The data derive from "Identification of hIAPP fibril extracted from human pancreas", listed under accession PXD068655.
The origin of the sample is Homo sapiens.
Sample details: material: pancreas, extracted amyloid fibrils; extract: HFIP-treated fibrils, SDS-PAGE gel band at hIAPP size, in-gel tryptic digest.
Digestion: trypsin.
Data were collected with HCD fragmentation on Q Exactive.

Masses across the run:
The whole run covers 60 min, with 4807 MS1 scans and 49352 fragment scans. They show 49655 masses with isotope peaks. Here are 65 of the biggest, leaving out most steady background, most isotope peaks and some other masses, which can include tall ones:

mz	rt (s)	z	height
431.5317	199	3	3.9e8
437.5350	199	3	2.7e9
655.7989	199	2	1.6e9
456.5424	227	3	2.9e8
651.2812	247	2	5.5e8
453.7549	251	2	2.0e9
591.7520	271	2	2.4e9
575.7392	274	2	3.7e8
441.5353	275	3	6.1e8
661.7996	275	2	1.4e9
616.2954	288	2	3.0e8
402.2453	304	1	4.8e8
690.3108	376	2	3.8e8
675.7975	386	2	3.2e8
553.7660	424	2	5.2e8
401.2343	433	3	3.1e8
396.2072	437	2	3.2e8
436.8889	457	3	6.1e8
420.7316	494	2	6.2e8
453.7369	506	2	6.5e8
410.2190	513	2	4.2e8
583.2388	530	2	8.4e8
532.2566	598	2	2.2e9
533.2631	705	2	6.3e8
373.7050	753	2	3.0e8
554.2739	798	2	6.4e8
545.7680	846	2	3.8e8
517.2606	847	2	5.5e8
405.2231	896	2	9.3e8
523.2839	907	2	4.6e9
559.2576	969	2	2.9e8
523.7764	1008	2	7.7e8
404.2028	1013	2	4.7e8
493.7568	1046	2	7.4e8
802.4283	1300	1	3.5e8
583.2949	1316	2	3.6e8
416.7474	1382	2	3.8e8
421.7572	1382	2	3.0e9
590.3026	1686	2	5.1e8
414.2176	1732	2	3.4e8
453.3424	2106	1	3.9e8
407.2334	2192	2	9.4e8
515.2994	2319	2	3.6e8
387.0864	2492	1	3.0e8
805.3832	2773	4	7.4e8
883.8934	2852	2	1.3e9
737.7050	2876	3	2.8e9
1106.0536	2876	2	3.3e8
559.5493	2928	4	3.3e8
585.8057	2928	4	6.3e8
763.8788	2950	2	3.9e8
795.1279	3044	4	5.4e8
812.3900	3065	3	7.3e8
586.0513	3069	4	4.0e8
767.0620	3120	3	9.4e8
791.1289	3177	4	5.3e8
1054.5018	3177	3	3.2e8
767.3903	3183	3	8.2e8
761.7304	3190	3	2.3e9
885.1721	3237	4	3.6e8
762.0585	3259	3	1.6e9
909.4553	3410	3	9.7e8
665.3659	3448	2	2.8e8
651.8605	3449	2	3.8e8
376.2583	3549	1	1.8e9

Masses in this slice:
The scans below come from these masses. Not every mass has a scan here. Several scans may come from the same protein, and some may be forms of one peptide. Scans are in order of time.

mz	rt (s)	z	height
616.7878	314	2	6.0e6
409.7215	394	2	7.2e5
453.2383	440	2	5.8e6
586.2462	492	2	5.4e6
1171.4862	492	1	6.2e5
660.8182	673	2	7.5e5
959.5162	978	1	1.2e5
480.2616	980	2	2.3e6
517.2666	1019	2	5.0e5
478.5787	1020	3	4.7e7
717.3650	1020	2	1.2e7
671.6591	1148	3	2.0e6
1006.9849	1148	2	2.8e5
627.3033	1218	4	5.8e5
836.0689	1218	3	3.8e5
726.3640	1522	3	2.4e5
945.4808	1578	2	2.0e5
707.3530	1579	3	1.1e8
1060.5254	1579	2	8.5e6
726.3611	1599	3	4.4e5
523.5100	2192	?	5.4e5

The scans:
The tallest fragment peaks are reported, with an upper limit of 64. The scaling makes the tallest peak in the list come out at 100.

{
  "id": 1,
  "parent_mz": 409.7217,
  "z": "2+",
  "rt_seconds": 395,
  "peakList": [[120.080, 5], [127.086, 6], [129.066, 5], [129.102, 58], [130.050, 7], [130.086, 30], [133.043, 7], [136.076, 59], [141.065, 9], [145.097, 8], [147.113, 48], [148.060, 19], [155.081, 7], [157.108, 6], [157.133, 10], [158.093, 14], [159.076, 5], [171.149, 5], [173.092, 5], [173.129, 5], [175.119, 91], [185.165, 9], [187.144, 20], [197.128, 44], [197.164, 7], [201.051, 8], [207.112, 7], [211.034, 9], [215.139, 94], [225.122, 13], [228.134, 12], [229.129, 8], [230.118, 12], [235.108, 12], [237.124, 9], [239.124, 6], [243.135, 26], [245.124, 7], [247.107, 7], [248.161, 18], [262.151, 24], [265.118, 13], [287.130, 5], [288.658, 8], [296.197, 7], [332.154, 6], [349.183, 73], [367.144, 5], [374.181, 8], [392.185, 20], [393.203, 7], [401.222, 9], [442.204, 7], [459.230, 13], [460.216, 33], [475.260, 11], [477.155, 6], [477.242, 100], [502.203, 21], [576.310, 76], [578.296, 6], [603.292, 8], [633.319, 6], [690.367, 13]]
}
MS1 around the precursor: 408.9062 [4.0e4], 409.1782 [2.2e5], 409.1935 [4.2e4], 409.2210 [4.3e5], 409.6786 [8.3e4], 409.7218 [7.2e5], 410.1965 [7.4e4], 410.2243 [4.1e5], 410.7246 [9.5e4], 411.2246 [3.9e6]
Fragment matches: 175.119 y(1) +R | 262.151 y(2) +S | 349.183 y(3) +S | 477.242 y(4) +Q | 239.124 y(4)^2 | 576.310 y(5) +V | 288.658 y(5)^2 | 243.135 b(2) +EL | 157.108 y(1)-H2O | 158.093 y(1)-NH3 | 245.124 y(2)-NH3 | 332.154 y(3)-NH3 | 459.230 y(4)-H2O | 460.216 y(4)-NH3 | 230.118 y(4)-H2O^2 | 225.122 b(2)-H2O | 215.139 a(2) | 228.134 internal VQ
Peptide call: ELVQSSR
How sure: secure, 99%
Alternative assignments: none
Protein: Keratin, type I cytoskeletal 16 (KRT16, P08779) (or a close relative), a common contaminant

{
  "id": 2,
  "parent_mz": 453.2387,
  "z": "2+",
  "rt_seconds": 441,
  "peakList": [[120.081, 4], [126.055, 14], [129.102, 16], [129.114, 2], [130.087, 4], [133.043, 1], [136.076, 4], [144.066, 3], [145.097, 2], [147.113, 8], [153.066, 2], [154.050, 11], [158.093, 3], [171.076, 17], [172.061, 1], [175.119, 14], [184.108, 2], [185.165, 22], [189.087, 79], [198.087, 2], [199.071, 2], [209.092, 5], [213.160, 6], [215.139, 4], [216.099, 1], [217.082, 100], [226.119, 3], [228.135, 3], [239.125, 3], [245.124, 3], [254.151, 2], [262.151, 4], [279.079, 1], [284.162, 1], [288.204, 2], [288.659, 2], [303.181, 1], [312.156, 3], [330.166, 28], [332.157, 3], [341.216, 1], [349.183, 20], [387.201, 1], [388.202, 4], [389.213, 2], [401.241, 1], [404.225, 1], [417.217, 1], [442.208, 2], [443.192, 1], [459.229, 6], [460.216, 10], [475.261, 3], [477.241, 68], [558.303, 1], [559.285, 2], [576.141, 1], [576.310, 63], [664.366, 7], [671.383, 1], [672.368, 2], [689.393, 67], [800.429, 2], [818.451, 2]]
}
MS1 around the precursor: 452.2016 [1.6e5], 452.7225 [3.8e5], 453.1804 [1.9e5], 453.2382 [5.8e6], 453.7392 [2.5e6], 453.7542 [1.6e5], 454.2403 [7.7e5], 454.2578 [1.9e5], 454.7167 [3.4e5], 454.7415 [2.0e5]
Relative to scan 1, this peptide measures about 87.03 Da heavier. Recurring here: scan 1's y(1), y(2), y(3), y(4), y(4)^2, y(5) and y(5)^2. Shifted by that mass: that scan's b(2) to 330.166 (b(3) here).
Fragment matches: 175.119 y(1) +R | 262.151 y(2) +S | 349.183 y(3) +S | 477.241 y(4) +Q | 239.125 y(4)^2 | 576.310 y(5) +V | 288.659 y(5)^2 | 689.393 y(6) +L | 217.082 b(2) +SE | 330.166 b(3) +L | 158.093 y(1)-NH3 | 245.124 y(2)-NH3 | 332.157 y(3)-NH3 | 459.229 y(4)-H2O | 460.216 y(4)-NH3 | 558.303 y(5)-H2O | 559.285 y(5)-NH3 | 671.383 y(6)-H2O | 672.368 y(6)-NH3 | 800.429 y(7)-H2O | 199.071 b(2)-H2O | 312.156 b(3)-H2O | 189.087 a(2) | 185.165 internal LV-CO | 198.087 internal QS-H2O | 213.160 internal LV | 216.099 internal QS | 228.135 internal VQ | 341.216 internal LVQ | 129.114 R immonium
Peptide call: SELVQSSR
How sure: secure, 99%
Alternative assignments: none
Protein: Keratin, type I cytoskeletal 16 (KRT16, P08779) (or a close relative), a common contaminant

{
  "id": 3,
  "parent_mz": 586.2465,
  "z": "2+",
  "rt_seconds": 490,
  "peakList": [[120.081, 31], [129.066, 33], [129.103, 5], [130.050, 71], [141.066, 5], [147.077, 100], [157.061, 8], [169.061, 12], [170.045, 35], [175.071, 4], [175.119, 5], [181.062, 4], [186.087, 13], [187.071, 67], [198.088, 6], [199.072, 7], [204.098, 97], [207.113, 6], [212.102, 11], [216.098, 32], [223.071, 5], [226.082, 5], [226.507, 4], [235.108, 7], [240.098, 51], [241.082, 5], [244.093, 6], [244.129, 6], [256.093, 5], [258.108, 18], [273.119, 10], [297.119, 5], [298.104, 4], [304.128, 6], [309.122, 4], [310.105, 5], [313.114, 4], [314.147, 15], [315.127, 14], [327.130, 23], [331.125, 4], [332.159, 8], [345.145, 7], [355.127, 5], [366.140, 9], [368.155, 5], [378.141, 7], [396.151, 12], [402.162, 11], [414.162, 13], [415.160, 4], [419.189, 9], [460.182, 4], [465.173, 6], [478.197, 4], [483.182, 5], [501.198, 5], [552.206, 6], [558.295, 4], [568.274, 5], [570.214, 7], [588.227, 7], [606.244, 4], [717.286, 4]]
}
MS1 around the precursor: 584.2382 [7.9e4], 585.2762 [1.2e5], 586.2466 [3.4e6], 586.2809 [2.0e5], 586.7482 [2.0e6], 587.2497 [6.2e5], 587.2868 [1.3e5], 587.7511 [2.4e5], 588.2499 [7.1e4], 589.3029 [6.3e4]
Fragment matches: 147.077 y(1) +Q | 204.098 y(2) +G | 332.159 y(3) +Q | 419.189 y(4) +S | 258.108 b(2) +EQ | 129.066 y(1)-H2O | 130.050 y(1)-NH3 | 186.087 y(2)-H2O | 187.071 y(2)-NH3 | 314.147 y(3)-H2O | 315.127 y(3)-NH3 | 402.162 y(4)-NH3 | 240.098 b(2)-H2O | 241.082 b(2)-NH3 | 327.130 b(3)-H2O | 414.162 b(4)-H2O | 501.198 b(5)-H2O | 588.227 b(6)-H2O | 157.061 internal SS-H2O | 175.071 internal SS | 198.088 internal QS-H2O | 207.113 internal SF-CO | 216.098 internal QS | 235.108 internal SF | 273.119 internal SQG | 120.081 F immonium
Peptide call: EQSSSSFSQGQ
How sure: secure, 99%
Alternative assignments: none
Protein: Keratin, type I cytoskeletal 16 (KRT16, P08779) (or a close relative), a common contaminant

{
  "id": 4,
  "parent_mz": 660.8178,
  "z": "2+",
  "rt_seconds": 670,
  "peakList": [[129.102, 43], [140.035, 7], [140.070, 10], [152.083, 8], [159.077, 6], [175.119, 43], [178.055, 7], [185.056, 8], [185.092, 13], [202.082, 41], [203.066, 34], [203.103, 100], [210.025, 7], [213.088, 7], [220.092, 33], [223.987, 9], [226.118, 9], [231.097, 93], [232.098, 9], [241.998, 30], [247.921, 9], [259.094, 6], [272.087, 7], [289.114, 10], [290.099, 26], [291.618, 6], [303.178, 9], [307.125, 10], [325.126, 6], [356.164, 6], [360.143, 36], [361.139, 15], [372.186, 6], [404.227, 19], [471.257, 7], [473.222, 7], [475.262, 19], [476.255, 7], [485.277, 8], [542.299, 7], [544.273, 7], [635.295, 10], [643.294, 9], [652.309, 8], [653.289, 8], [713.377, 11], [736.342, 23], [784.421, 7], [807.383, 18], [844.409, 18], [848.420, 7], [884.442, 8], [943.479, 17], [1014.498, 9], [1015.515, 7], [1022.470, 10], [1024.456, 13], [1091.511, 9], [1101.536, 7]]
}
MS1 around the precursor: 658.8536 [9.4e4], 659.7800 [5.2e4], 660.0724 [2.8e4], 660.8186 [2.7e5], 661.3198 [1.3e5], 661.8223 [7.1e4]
Fragment matches: 220.092 y(2) +NS | 307.125 y(3) +S | 848.420 y(8) | 231.097 b(2) +TE | 360.143 b(3) +E | 473.222 b(4) +L | 844.409 b(7) +NKE | 943.479 b(8) +V | 1014.498 b(9) +A | 1101.536 b(10) +S | 202.082 y(2)-H2O | 203.066 y(2)-NH3 | 289.114 y(3)-H2O | 290.099 y(3)-NH3 | 361.139 y(4)-NH3 | 213.088 b(2)-H2O | 203.103 a(2) | 652.309 p-NH3^2 | 159.077 internal AS | 259.094 internal EE | 372.186 internal NKE | 471.257 internal NKEV
Peptide call: TEELNKEVASNS
How sure: secure, 99%
Alternative assignments: none
Protein: Keratin, type I cytoskeletal 16 (KRT16, P08779) (or a close relative), a common contaminant

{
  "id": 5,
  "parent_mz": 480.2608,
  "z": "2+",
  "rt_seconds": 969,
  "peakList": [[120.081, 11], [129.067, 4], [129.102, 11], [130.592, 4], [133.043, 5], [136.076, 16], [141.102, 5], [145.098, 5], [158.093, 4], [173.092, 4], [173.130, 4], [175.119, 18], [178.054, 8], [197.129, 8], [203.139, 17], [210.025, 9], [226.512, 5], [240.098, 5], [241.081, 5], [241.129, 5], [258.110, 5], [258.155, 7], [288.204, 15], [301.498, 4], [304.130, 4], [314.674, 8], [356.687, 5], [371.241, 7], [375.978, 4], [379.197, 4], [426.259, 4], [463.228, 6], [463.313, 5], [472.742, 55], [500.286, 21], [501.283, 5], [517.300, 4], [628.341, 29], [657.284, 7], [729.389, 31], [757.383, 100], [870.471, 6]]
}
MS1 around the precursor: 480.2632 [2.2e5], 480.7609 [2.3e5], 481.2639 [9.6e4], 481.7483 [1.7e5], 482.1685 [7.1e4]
Fragment matches: 203.139 y(2) +IA | 258.155 b(2) +TR | 371.241 b(3) +L | 500.286 b(4) +E | 628.341 b(5) +Q | 314.674 b(5)^2 | 757.383 b(6) +E | 379.197 b(6)^2 | 870.471 b(7) +I | 241.129 b(2)-NH3 | 729.389 a(6) | 240.098 internal EQ-H2O | 258.110 internal EQ
Peptide call: TRLEQEIA
How sure: secure, 99%
Alternative assignments: none
Protein: Keratin, type I cytoskeletal 16 (KRT16, P08779) (or a close relative), a common contaminant

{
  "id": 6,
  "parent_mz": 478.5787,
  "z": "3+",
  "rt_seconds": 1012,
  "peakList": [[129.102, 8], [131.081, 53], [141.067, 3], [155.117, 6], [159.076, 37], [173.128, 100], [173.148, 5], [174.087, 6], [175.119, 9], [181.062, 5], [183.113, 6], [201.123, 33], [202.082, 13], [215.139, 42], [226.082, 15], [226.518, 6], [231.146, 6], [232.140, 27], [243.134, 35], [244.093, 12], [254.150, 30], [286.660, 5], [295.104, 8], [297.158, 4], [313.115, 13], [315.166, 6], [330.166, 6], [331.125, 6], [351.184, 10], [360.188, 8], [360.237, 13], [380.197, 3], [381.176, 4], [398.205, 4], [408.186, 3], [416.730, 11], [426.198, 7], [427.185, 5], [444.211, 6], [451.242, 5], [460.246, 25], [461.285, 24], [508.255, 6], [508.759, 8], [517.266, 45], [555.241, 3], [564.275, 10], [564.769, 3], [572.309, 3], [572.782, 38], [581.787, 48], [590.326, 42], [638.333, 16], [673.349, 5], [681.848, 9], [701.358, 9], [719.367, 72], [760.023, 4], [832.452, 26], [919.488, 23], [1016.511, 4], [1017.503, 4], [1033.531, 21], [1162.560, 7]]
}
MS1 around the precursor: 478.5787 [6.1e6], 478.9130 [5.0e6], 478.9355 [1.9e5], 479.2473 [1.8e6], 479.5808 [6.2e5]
Fragment matches: 175.119 y(1) +R | 232.140 y(2) +G | 360.237 y(3) +K | 461.285 y(4) +T | 231.146 y(4)^2 | 590.326 y(5) +E | 719.367 y(6) +E | 360.188 y(6)^2 | 832.452 y(7) +L | 416.730 y(7)^2 | 919.488 y(8) +S | 460.246 y(8)^2 | 1033.531 y(9) +N | 517.266 y(9)^2 | 1162.560 y(10) +E | 581.787 y(10)^2 | 638.333 y(11)^2 +L | 681.848 y(12)^2 +S | 159.076 b(2) +AS | 572.309 y(5)-H2O | 286.660 y(5)-H2O^2 | 701.358 y(6)-H2O | 351.184 y(6)-H2O^2 | 451.242 y(8)-H2O^2 | 1016.511 y(9)-NH3 | 508.255 y(9)-H2O^2 | 508.759 y(9)-NH3^2 | 572.782 y(10)-H2O^2 | 141.067 b(2)-H2O | 254.150 b(3)-H2O | 131.081 a(2) | 173.128 internal SL-CO | 174.087 internal NS-CO | 183.113 internal SL-H2O | 201.123 internal SL | 202.082 internal NS | 215.139 internal LE-CO | 226.082 internal EN-H2O | 243.134 internal LE | 244.093 internal EN | 297.158 internal NSL-H2O | 313.115 internal ENS-H2O | 315.166 internal NSL | 330.166 internal SLE | 331.125 internal ENS | 444.211 internal SLEN
Peptide call: ASLENSLEETKGR
How sure: secure, 99%
Alternative assignments: none
Protein: Keratin, type I cytoskeletal 16 (KRT16, P08779) (or a close relative), a common contaminant

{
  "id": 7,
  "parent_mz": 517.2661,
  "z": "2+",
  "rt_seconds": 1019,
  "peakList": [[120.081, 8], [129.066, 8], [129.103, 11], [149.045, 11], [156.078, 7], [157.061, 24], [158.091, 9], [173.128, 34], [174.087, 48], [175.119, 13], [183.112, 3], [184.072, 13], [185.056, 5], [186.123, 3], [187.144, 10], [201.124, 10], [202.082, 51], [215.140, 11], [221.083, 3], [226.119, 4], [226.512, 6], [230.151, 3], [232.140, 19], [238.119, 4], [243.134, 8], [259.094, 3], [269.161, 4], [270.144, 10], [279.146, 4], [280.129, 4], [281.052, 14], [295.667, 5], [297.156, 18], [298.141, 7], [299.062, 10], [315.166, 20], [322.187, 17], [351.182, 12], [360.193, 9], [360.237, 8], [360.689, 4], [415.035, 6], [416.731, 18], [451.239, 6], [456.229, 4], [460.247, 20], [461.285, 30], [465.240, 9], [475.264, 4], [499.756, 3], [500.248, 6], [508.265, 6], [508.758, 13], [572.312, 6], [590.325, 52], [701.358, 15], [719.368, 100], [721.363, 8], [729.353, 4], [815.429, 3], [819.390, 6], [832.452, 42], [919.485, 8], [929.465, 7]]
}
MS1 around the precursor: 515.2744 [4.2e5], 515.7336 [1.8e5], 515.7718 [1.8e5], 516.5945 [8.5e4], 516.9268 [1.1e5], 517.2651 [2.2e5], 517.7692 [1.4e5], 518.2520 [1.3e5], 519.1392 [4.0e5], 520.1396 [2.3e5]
Compared with scan 6, this peptide measures about 400.20 Da lighter. The two peak together, so the shorter may have broken off the longer in the ion source. The peaks in common include scan 6's y(4), y(5), y(6), y(6)^2, y(7), y(7)^2, y(8) and y(8)^2.
Fragment matches: 175.119 y(1) +R | 232.140 y(2) +G | 360.237 y(3) +K | 461.285 y(4) +T | 590.325 y(5) +E | 295.667 y(5)^2 | 719.368 y(6) +E | 360.193 y(6)^2 | 832.452 y(7) +L | 416.731 y(7)^2 | 919.485 y(8) +S | 460.247 y(8)^2 | 202.082 b(2) +NS | 315.166 b(3) +L | 158.091 y(1)-NH3 | 572.312 y(5)-H2O | 701.358 y(6)-H2O | 351.182 y(6)-H2O^2 | 815.429 y(7)-NH3 | 451.239 y(8)-H2O^2 | 184.072 b(2)-H2O | 185.056 b(2)-NH3 | 297.156 b(3)-H2O | 298.141 b(3)-NH3 | 174.087 a(2) | 508.265 p-H2O^2 | 508.758 p-NH3^2 | 173.128 internal SL-CO | 183.112 internal SL-H2O | 186.123 internal KG | 201.124 internal SL | 215.140 internal LE-CO | 230.151 internal TK | 243.134 internal LE | 259.094 internal EE
Peptide call: NSLEETKGR
How sure: secure, 99%
Alternative assignments: none
Protein: Keratin, type I cytoskeletal 16 (KRT16, P08779) (or a close relative), a common contaminant

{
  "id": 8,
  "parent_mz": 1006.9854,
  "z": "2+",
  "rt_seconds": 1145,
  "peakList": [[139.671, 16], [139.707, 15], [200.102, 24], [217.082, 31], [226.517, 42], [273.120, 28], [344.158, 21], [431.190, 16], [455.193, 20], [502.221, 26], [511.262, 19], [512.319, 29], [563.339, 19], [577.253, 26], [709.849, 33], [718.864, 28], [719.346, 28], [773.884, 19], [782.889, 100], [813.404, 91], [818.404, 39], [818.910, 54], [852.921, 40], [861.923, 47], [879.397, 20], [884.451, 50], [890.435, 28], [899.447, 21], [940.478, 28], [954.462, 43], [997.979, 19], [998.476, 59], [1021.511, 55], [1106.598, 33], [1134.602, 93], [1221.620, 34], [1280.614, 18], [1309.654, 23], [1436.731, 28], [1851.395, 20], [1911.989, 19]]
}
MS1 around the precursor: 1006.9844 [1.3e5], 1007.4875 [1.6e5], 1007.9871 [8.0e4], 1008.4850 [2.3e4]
Fragment matches: 577.253 y(6) | 879.397 y(9) +SSQ | 512.319 b(4) | 813.404 b(7) +GED | 884.451 b(8) +A | 1021.511 b(9) +H | 511.262 b(9)^2 | 1134.602 b(10) +L | 1221.620 b(11) +S | 1436.731 b(13) +SQ | 718.864 b(13)^2 | 782.889 b(14)^2 +Q | 818.404 b(15)^2 +A | 861.923 b(16)^2 +S | 890.435 b(17)^2 +G | 954.462 b(18)^2 +Q | 217.082 y(2)-NH3 | 273.120 y(3)-H2O | 431.190 y(5)-H2O | 709.849 b(13)-H2O^2 | 773.884 b(14)-H2O^2 | 852.921 b(16)-H2O^2 | 1106.598 a(10) | 997.979 p-H2O^2 | 998.476 p-NH3^2 | 200.102 internal QA | 344.158 internal SQQ | 818.910 b(15)^2 M+1
Peptide call: RLLEGEDAHLSSQQASGQS
How sure: secure, 99%
Alternative assignments: none
Protein: Keratin, type I cytoskeletal 16 (KRT16, P08779) (or a close relative), a common contaminant

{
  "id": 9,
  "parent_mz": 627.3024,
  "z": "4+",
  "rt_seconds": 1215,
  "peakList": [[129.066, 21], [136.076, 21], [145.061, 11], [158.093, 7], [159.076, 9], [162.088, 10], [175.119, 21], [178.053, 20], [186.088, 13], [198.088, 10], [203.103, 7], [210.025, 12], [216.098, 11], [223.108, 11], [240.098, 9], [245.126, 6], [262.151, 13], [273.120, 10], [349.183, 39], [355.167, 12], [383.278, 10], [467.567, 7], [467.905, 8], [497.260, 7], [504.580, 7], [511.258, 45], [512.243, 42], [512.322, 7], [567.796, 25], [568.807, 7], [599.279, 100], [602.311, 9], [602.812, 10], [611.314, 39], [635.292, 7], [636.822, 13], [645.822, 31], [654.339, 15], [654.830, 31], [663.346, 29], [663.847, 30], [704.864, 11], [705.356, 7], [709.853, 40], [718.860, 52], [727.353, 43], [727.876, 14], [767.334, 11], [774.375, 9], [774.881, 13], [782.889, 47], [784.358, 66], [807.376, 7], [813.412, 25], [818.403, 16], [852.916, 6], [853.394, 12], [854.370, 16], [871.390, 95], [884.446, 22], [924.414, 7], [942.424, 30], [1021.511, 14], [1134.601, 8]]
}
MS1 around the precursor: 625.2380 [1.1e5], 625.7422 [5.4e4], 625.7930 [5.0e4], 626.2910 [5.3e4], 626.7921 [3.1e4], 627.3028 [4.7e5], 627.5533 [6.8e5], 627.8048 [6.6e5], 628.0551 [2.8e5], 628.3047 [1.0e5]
Relative to scan 8, this peptide measures about 493.22 Da heavier. Recurring here: that scan's b(7), b(8), b(9), b(9)^2, b(10), b(13)^2, b(14)^2 and b(15)^2.
Fragment matches: 175.119 y(1) +R | 262.151 y(2) +S | 349.183 y(3) +S | 512.243 y(4) +Y | 599.279 y(5) +S | 784.358 y(7) +GQ | 871.390 y(8) +S | 942.424 y(9) +A | 383.278 b(3) +RLL | 512.322 b(4) +E | 813.412 b(7) +GED | 884.446 b(8) +A | 1021.511 b(9) +H | 511.258 b(9)^2 | 1134.601 b(10) +L | 567.796 b(10)^2 | 611.314 b(11)^2 +S | 654.830 b(12)^2 +S | 718.860 b(13)^2 +Q | 782.889 b(14)^2 +Q | 818.403 b(15)^2 +A | 158.093 y(1)-NH3 | 245.126 y(2)-NH3 | 355.167 y(6)-H2O^2 | 767.334 y(7)-NH3 | 854.370 y(8)-NH3 | 924.414 y(9)-H2O | 602.311 b(11)-H2O^2 | 645.822 b(12)-H2O^2 | 709.853 b(13)-H2O^2 | 774.375 b(14)-NH3^2 | 852.916 b(16)-H2O^2 | 145.061 internal SG | 159.076 internal AS | 186.088 internal GQ | 198.088 internal SQ-H2O | 216.098 internal SQ | 273.120 internal SGQ | 136.076 Y immonium | 602.812 b(11)-H2O^2 M+1 | 774.881 b(14)-NH3^2 M+1
Peptide call: RLLEGEDAHLSSQQASGQSYSSR
How sure: secure, 99%
Alternative assignments: none
Protein: Keratin, type I cytoskeletal 16 (KRT16, P08779) (or a close relative), a common contaminant

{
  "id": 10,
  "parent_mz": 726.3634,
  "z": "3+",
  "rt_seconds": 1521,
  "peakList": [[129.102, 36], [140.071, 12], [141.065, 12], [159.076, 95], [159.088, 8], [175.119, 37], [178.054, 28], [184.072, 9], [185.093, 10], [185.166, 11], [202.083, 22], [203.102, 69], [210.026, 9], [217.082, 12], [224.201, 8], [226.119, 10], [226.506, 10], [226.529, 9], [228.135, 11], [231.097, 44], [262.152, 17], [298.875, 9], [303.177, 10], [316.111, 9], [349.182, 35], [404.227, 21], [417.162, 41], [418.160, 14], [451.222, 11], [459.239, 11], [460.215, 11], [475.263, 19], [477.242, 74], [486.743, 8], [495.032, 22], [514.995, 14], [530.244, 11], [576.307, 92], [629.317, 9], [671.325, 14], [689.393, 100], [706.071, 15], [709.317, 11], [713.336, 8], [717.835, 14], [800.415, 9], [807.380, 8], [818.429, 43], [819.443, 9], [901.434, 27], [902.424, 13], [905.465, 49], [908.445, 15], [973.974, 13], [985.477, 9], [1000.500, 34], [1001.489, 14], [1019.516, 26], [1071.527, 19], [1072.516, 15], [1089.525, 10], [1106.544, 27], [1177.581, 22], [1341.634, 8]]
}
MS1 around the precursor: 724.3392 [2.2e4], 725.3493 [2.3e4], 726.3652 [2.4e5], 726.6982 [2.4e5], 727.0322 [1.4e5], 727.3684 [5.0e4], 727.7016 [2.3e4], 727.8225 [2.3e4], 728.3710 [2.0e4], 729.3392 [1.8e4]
Relative to scan 2, the neutral mass is about 1271.61 Da heavier. Recurring here: scan 2's y(1), y(2), y(3), y(4), y(5) and y(6).
Fragment matches: 175.119 y(1) +R | 262.152 y(2) +S | 349.182 y(3) +S | 477.242 y(4) +Q | 576.307 y(5) +V | 689.393 y(6) +L | 818.429 y(7) +E | 905.465 y(8) +S | 1019.516 y(9) +N | 1106.544 y(10) +S | 1177.581 y(11) +A | 973.974 y(17)^2 | 231.097 b(2) +TE | 417.162 b(3) +E(+57.02) | 530.244 b(4) +L | 901.434 b(7) +NKE | 451.222 b(7)^2 | 1000.500 b(8) +V | 1071.527 b(9) +A | 459.239 y(4)-H2O | 460.215 y(4)-NH3 | 800.415 y(7)-H2O | 1001.489 y(9)-H2O | 1089.525 y(10)-NH3 | 1341.634 b(12)-H2O | 671.325 b(12)-H2O^2 | 203.102 a(2) | 141.065 internal AS-H2O | 159.076 internal AS | 184.072 internal SN-H2O | 202.083 internal SN | 217.082 internal SE | 228.135 internal LN | 316.111 internal EE(+57.02) | 418.160 internal SNSE
Peptide call: TEE(+57.02)LNKEVASNSELVQSSR
How sure: probable, 85%
Alternative assignments: none
Protein: Keratin, type I cytoskeletal 16 (KRT16, P08779) (or a close relative), a common contaminant

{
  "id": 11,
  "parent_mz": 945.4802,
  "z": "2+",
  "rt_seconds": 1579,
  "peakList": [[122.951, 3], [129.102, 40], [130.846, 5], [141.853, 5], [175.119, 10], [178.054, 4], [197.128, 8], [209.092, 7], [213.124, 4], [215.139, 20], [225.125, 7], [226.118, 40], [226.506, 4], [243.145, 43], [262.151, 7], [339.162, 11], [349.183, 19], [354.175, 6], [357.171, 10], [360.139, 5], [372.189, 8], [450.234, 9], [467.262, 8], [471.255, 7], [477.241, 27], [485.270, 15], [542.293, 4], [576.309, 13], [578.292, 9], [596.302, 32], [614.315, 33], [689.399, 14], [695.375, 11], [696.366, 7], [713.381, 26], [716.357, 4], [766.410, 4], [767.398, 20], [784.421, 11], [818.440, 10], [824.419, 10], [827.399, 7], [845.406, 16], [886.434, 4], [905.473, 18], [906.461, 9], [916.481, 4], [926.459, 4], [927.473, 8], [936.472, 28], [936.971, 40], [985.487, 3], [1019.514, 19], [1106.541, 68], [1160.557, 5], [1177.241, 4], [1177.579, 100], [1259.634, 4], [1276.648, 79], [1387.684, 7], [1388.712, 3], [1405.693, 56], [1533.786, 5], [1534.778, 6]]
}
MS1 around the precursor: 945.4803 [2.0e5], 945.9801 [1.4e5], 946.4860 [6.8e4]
Compared with scan 10, this peptide measures about 287.12 Da lighter. The peaks in common include that scan's y(4), y(5), y(6), y(7), y(8), y(9), y(10) and y(11). Moved by the same mass: that scan's b(7) to 614.315 (b(5) here), b(8) to 713.381 (b(6) here), b(9) to 784.421 (b(7) here).
Fragment matches: 175.119 y(1) +R | 262.151 y(2) +S | 349.183 y(3) +S | 477.241 y(4) +Q | 576.309 y(5) +V | 689.399 y(6) +L | 818.440 y(7) +E | 905.473 y(8) +S | 1019.514 y(9) +N | 1106.541 y(10) +S | 1177.579 y(11) +A | 1276.648 y(12) +V | 1405.693 y(13) +E | 1533.786 y(14) +K | 767.398 y(14)^2 | 824.419 y(15)^2 +N | 485.270 b(4) | 614.315 b(5) +E | 713.381 b(6) +V | 784.421 b(7) +A | 985.487 b(9) +SN | 1160.557 y(11)-NH3 | 1259.634 y(12)-NH3 | 1387.684 y(13)-H2O | 225.125 b(2)-H2O | 339.162 b(3)-H2O | 467.262 b(4)-H2O | 596.302 b(5)-H2O | 695.375 b(6)-H2O | 766.410 b(7)-H2O | 215.139 a(2) | 936.472 p-H2O^2 | 936.971 p-NH3^2 | 243.145 internal NK | 354.175 internal NKE-H2O | 372.189 internal NKE | 471.255 internal NKEV | 1534.778 y(14) M+1
Peptide call: ELNKEVASNSELVQSSR
How sure: secure, 99%
Alternative assignments: none
Protein: Keratin, type I cytoskeletal 16 (KRT16, P08779) (or a close relative), a common contaminant

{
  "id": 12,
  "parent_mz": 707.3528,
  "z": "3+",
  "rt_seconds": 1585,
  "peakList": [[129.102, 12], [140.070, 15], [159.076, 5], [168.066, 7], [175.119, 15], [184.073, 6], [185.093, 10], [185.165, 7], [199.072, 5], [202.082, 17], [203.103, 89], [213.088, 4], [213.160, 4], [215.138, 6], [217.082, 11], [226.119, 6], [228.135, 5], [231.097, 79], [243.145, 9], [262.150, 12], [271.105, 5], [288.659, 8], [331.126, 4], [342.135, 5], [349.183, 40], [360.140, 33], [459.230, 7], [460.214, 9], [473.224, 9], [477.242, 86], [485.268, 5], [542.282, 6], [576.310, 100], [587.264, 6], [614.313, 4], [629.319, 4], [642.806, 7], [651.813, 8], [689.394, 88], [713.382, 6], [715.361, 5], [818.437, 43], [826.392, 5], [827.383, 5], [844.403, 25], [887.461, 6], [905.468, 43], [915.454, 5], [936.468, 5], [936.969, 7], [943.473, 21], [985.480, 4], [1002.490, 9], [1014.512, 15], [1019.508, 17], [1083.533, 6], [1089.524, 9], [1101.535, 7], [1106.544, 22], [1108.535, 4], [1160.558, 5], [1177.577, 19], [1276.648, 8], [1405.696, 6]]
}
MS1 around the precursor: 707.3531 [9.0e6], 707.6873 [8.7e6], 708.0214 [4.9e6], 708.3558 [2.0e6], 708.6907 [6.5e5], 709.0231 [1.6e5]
Relative to scan 10, this peptide measures about 57.03 Da lighter. The peaks in common include scan 10's y(4), y(5), y(6), y(7), y(8), y(9), y(10) and y(11). Shifted by that mass: that scan's b(3) to 360.140, b(4) to 473.224, b(7) to 844.403, b(8) to 943.473, b(9) to 1014.512.
Fragment matches: 175.119 y(1) +R | 262.150 y(2) +S | 349.183 y(3) +S | 477.242 y(4) +Q | 576.310 y(5) +V | 288.659 y(5)^2 | 689.394 y(6) +L | 818.437 y(7) +E | 905.468 y(8) +S | 1019.508 y(9) +N | 1106.544 y(10) +S | 1177.577 y(11) +A | 1276.648 y(12) +V | 1405.696 y(13) +E | 231.097 b(2) +TE | 360.140 b(3) +E | 473.224 b(4) +L | 587.264 b(5) +N | 715.361 b(6) +K | 844.403 b(7) +E | 943.473 b(8) +V | 1014.512 b(9) +A | 1101.535 b(10) +S | 651.813 b(12)^2 +NS | 459.230 y(4)-H2O | 460.214 y(4)-NH3 | 887.461 y(8)-H2O | 1002.490 y(9)-NH3 | 1089.524 y(10)-NH3 | 1160.558 y(11)-NH3 | 936.468 y(17)-H2O^2 | 936.969 y(17)-NH3^2 | 213.088 b(2)-H2O | 826.392 b(7)-H2O | 827.383 b(7)-NH3 | 1083.533 b(10)-H2O | 642.806 b(12)-H2O^2 | 203.103 a(2) | 159.076 internal AS | 184.073 internal SN-H2O | 185.165 internal LV-CO | 199.072 internal SE-H2O | 202.082 internal SN | 213.160 internal LV | 217.082 internal SE | 228.135 internal LN | 243.145 internal NK | 331.126 internal NSE | 485.268 internal ELNK
Peptide call: TEELNKEVASNSELVQSSR
How sure: secure, 99%
Alternative assignments: none
Protein: Keratin, type I cytoskeletal 16 (KRT16, P08779) (or a close relative), a common contaminant

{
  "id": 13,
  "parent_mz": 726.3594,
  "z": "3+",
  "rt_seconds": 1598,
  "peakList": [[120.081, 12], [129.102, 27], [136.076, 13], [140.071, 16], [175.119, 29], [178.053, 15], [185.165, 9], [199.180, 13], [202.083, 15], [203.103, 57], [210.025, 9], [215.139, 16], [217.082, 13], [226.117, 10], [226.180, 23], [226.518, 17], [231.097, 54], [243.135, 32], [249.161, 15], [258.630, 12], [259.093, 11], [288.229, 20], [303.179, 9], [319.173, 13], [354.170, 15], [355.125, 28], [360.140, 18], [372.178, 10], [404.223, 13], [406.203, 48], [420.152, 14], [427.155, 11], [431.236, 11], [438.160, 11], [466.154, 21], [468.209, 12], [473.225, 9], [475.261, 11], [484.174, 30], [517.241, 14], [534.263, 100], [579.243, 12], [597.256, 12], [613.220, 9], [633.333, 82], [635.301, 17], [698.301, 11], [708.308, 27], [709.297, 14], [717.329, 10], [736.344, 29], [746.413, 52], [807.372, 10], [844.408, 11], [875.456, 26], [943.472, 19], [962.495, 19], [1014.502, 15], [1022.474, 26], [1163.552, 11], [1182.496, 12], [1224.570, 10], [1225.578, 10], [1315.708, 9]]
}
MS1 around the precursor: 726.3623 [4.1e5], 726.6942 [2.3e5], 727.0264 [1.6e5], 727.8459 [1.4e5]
Fragment matches: none
Peptide call: unidentified

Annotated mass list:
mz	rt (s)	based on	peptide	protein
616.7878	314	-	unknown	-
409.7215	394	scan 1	ELVQSSR	KRT16 (or a close relative), a contaminant
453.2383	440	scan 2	SELVQSSR	KRT16 (or a close relative), a contaminant
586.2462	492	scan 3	EQSSSSFSQGQ	KRT16 (or a close relative), a contaminant
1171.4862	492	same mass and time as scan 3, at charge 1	EQSSSSFSQGQ	KRT16 (or a close relative), a contaminant
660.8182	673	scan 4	TEELNKEVASNS	KRT16 (or a close relative), a contaminant
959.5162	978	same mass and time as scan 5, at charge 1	TRLEQEIA	KRT16 (or a close relative), a contaminant
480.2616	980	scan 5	TRLEQEIA	KRT16 (or a close relative), a contaminant
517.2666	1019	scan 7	NSLEETKGR	KRT16 (or a close relative), a contaminant
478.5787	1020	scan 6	ASLENSLEETKGR	KRT16 (or a close relative), a contaminant
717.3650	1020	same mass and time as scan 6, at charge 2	ASLENSLEETKGR	KRT16 (or a close relative), a contaminant
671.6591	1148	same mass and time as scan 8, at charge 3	RLLEGEDAHLSSQQASGQS	KRT16 (or a close relative), a contaminant
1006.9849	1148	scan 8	RLLEGEDAHLSSQQASGQS	KRT16 (or a close relative), a contaminant
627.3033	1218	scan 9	RLLEGEDAHLSSQQASGQSYSSR	KRT16 (or a close relative), a contaminant
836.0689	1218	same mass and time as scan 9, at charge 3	RLLEGEDAHLSSQQASGQSYSSR	KRT16 (or a close relative), a contaminant
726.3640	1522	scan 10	TEE(+57.02)LNKEVASNSELVQSSR	KRT16 (or a close relative), a contaminant
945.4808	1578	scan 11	ELNKEVASNSELVQSSR	KRT16 (or a close relative), a contaminant
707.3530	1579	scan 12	TEELNKEVASNSELVQSSR	KRT16 (or a close relative), a contaminant
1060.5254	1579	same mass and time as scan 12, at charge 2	TEELNKEVASNSELVQSSR	KRT16 (or a close relative), a contaminant
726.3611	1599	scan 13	unknown	-
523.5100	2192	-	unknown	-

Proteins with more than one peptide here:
- Scans 1, 2, 3, 4, 5, 6, 7, 8, 9, 10, 11 and 12: 11 peptides of Keratin, type I cytoskeletal 16 (KRT16, P08779), a common contaminant. These scans cover residues 312-330, 355-367, 408-415, 419-441 and 461-471 of its 473 residues. 3 of the peptides could also come from a close relative.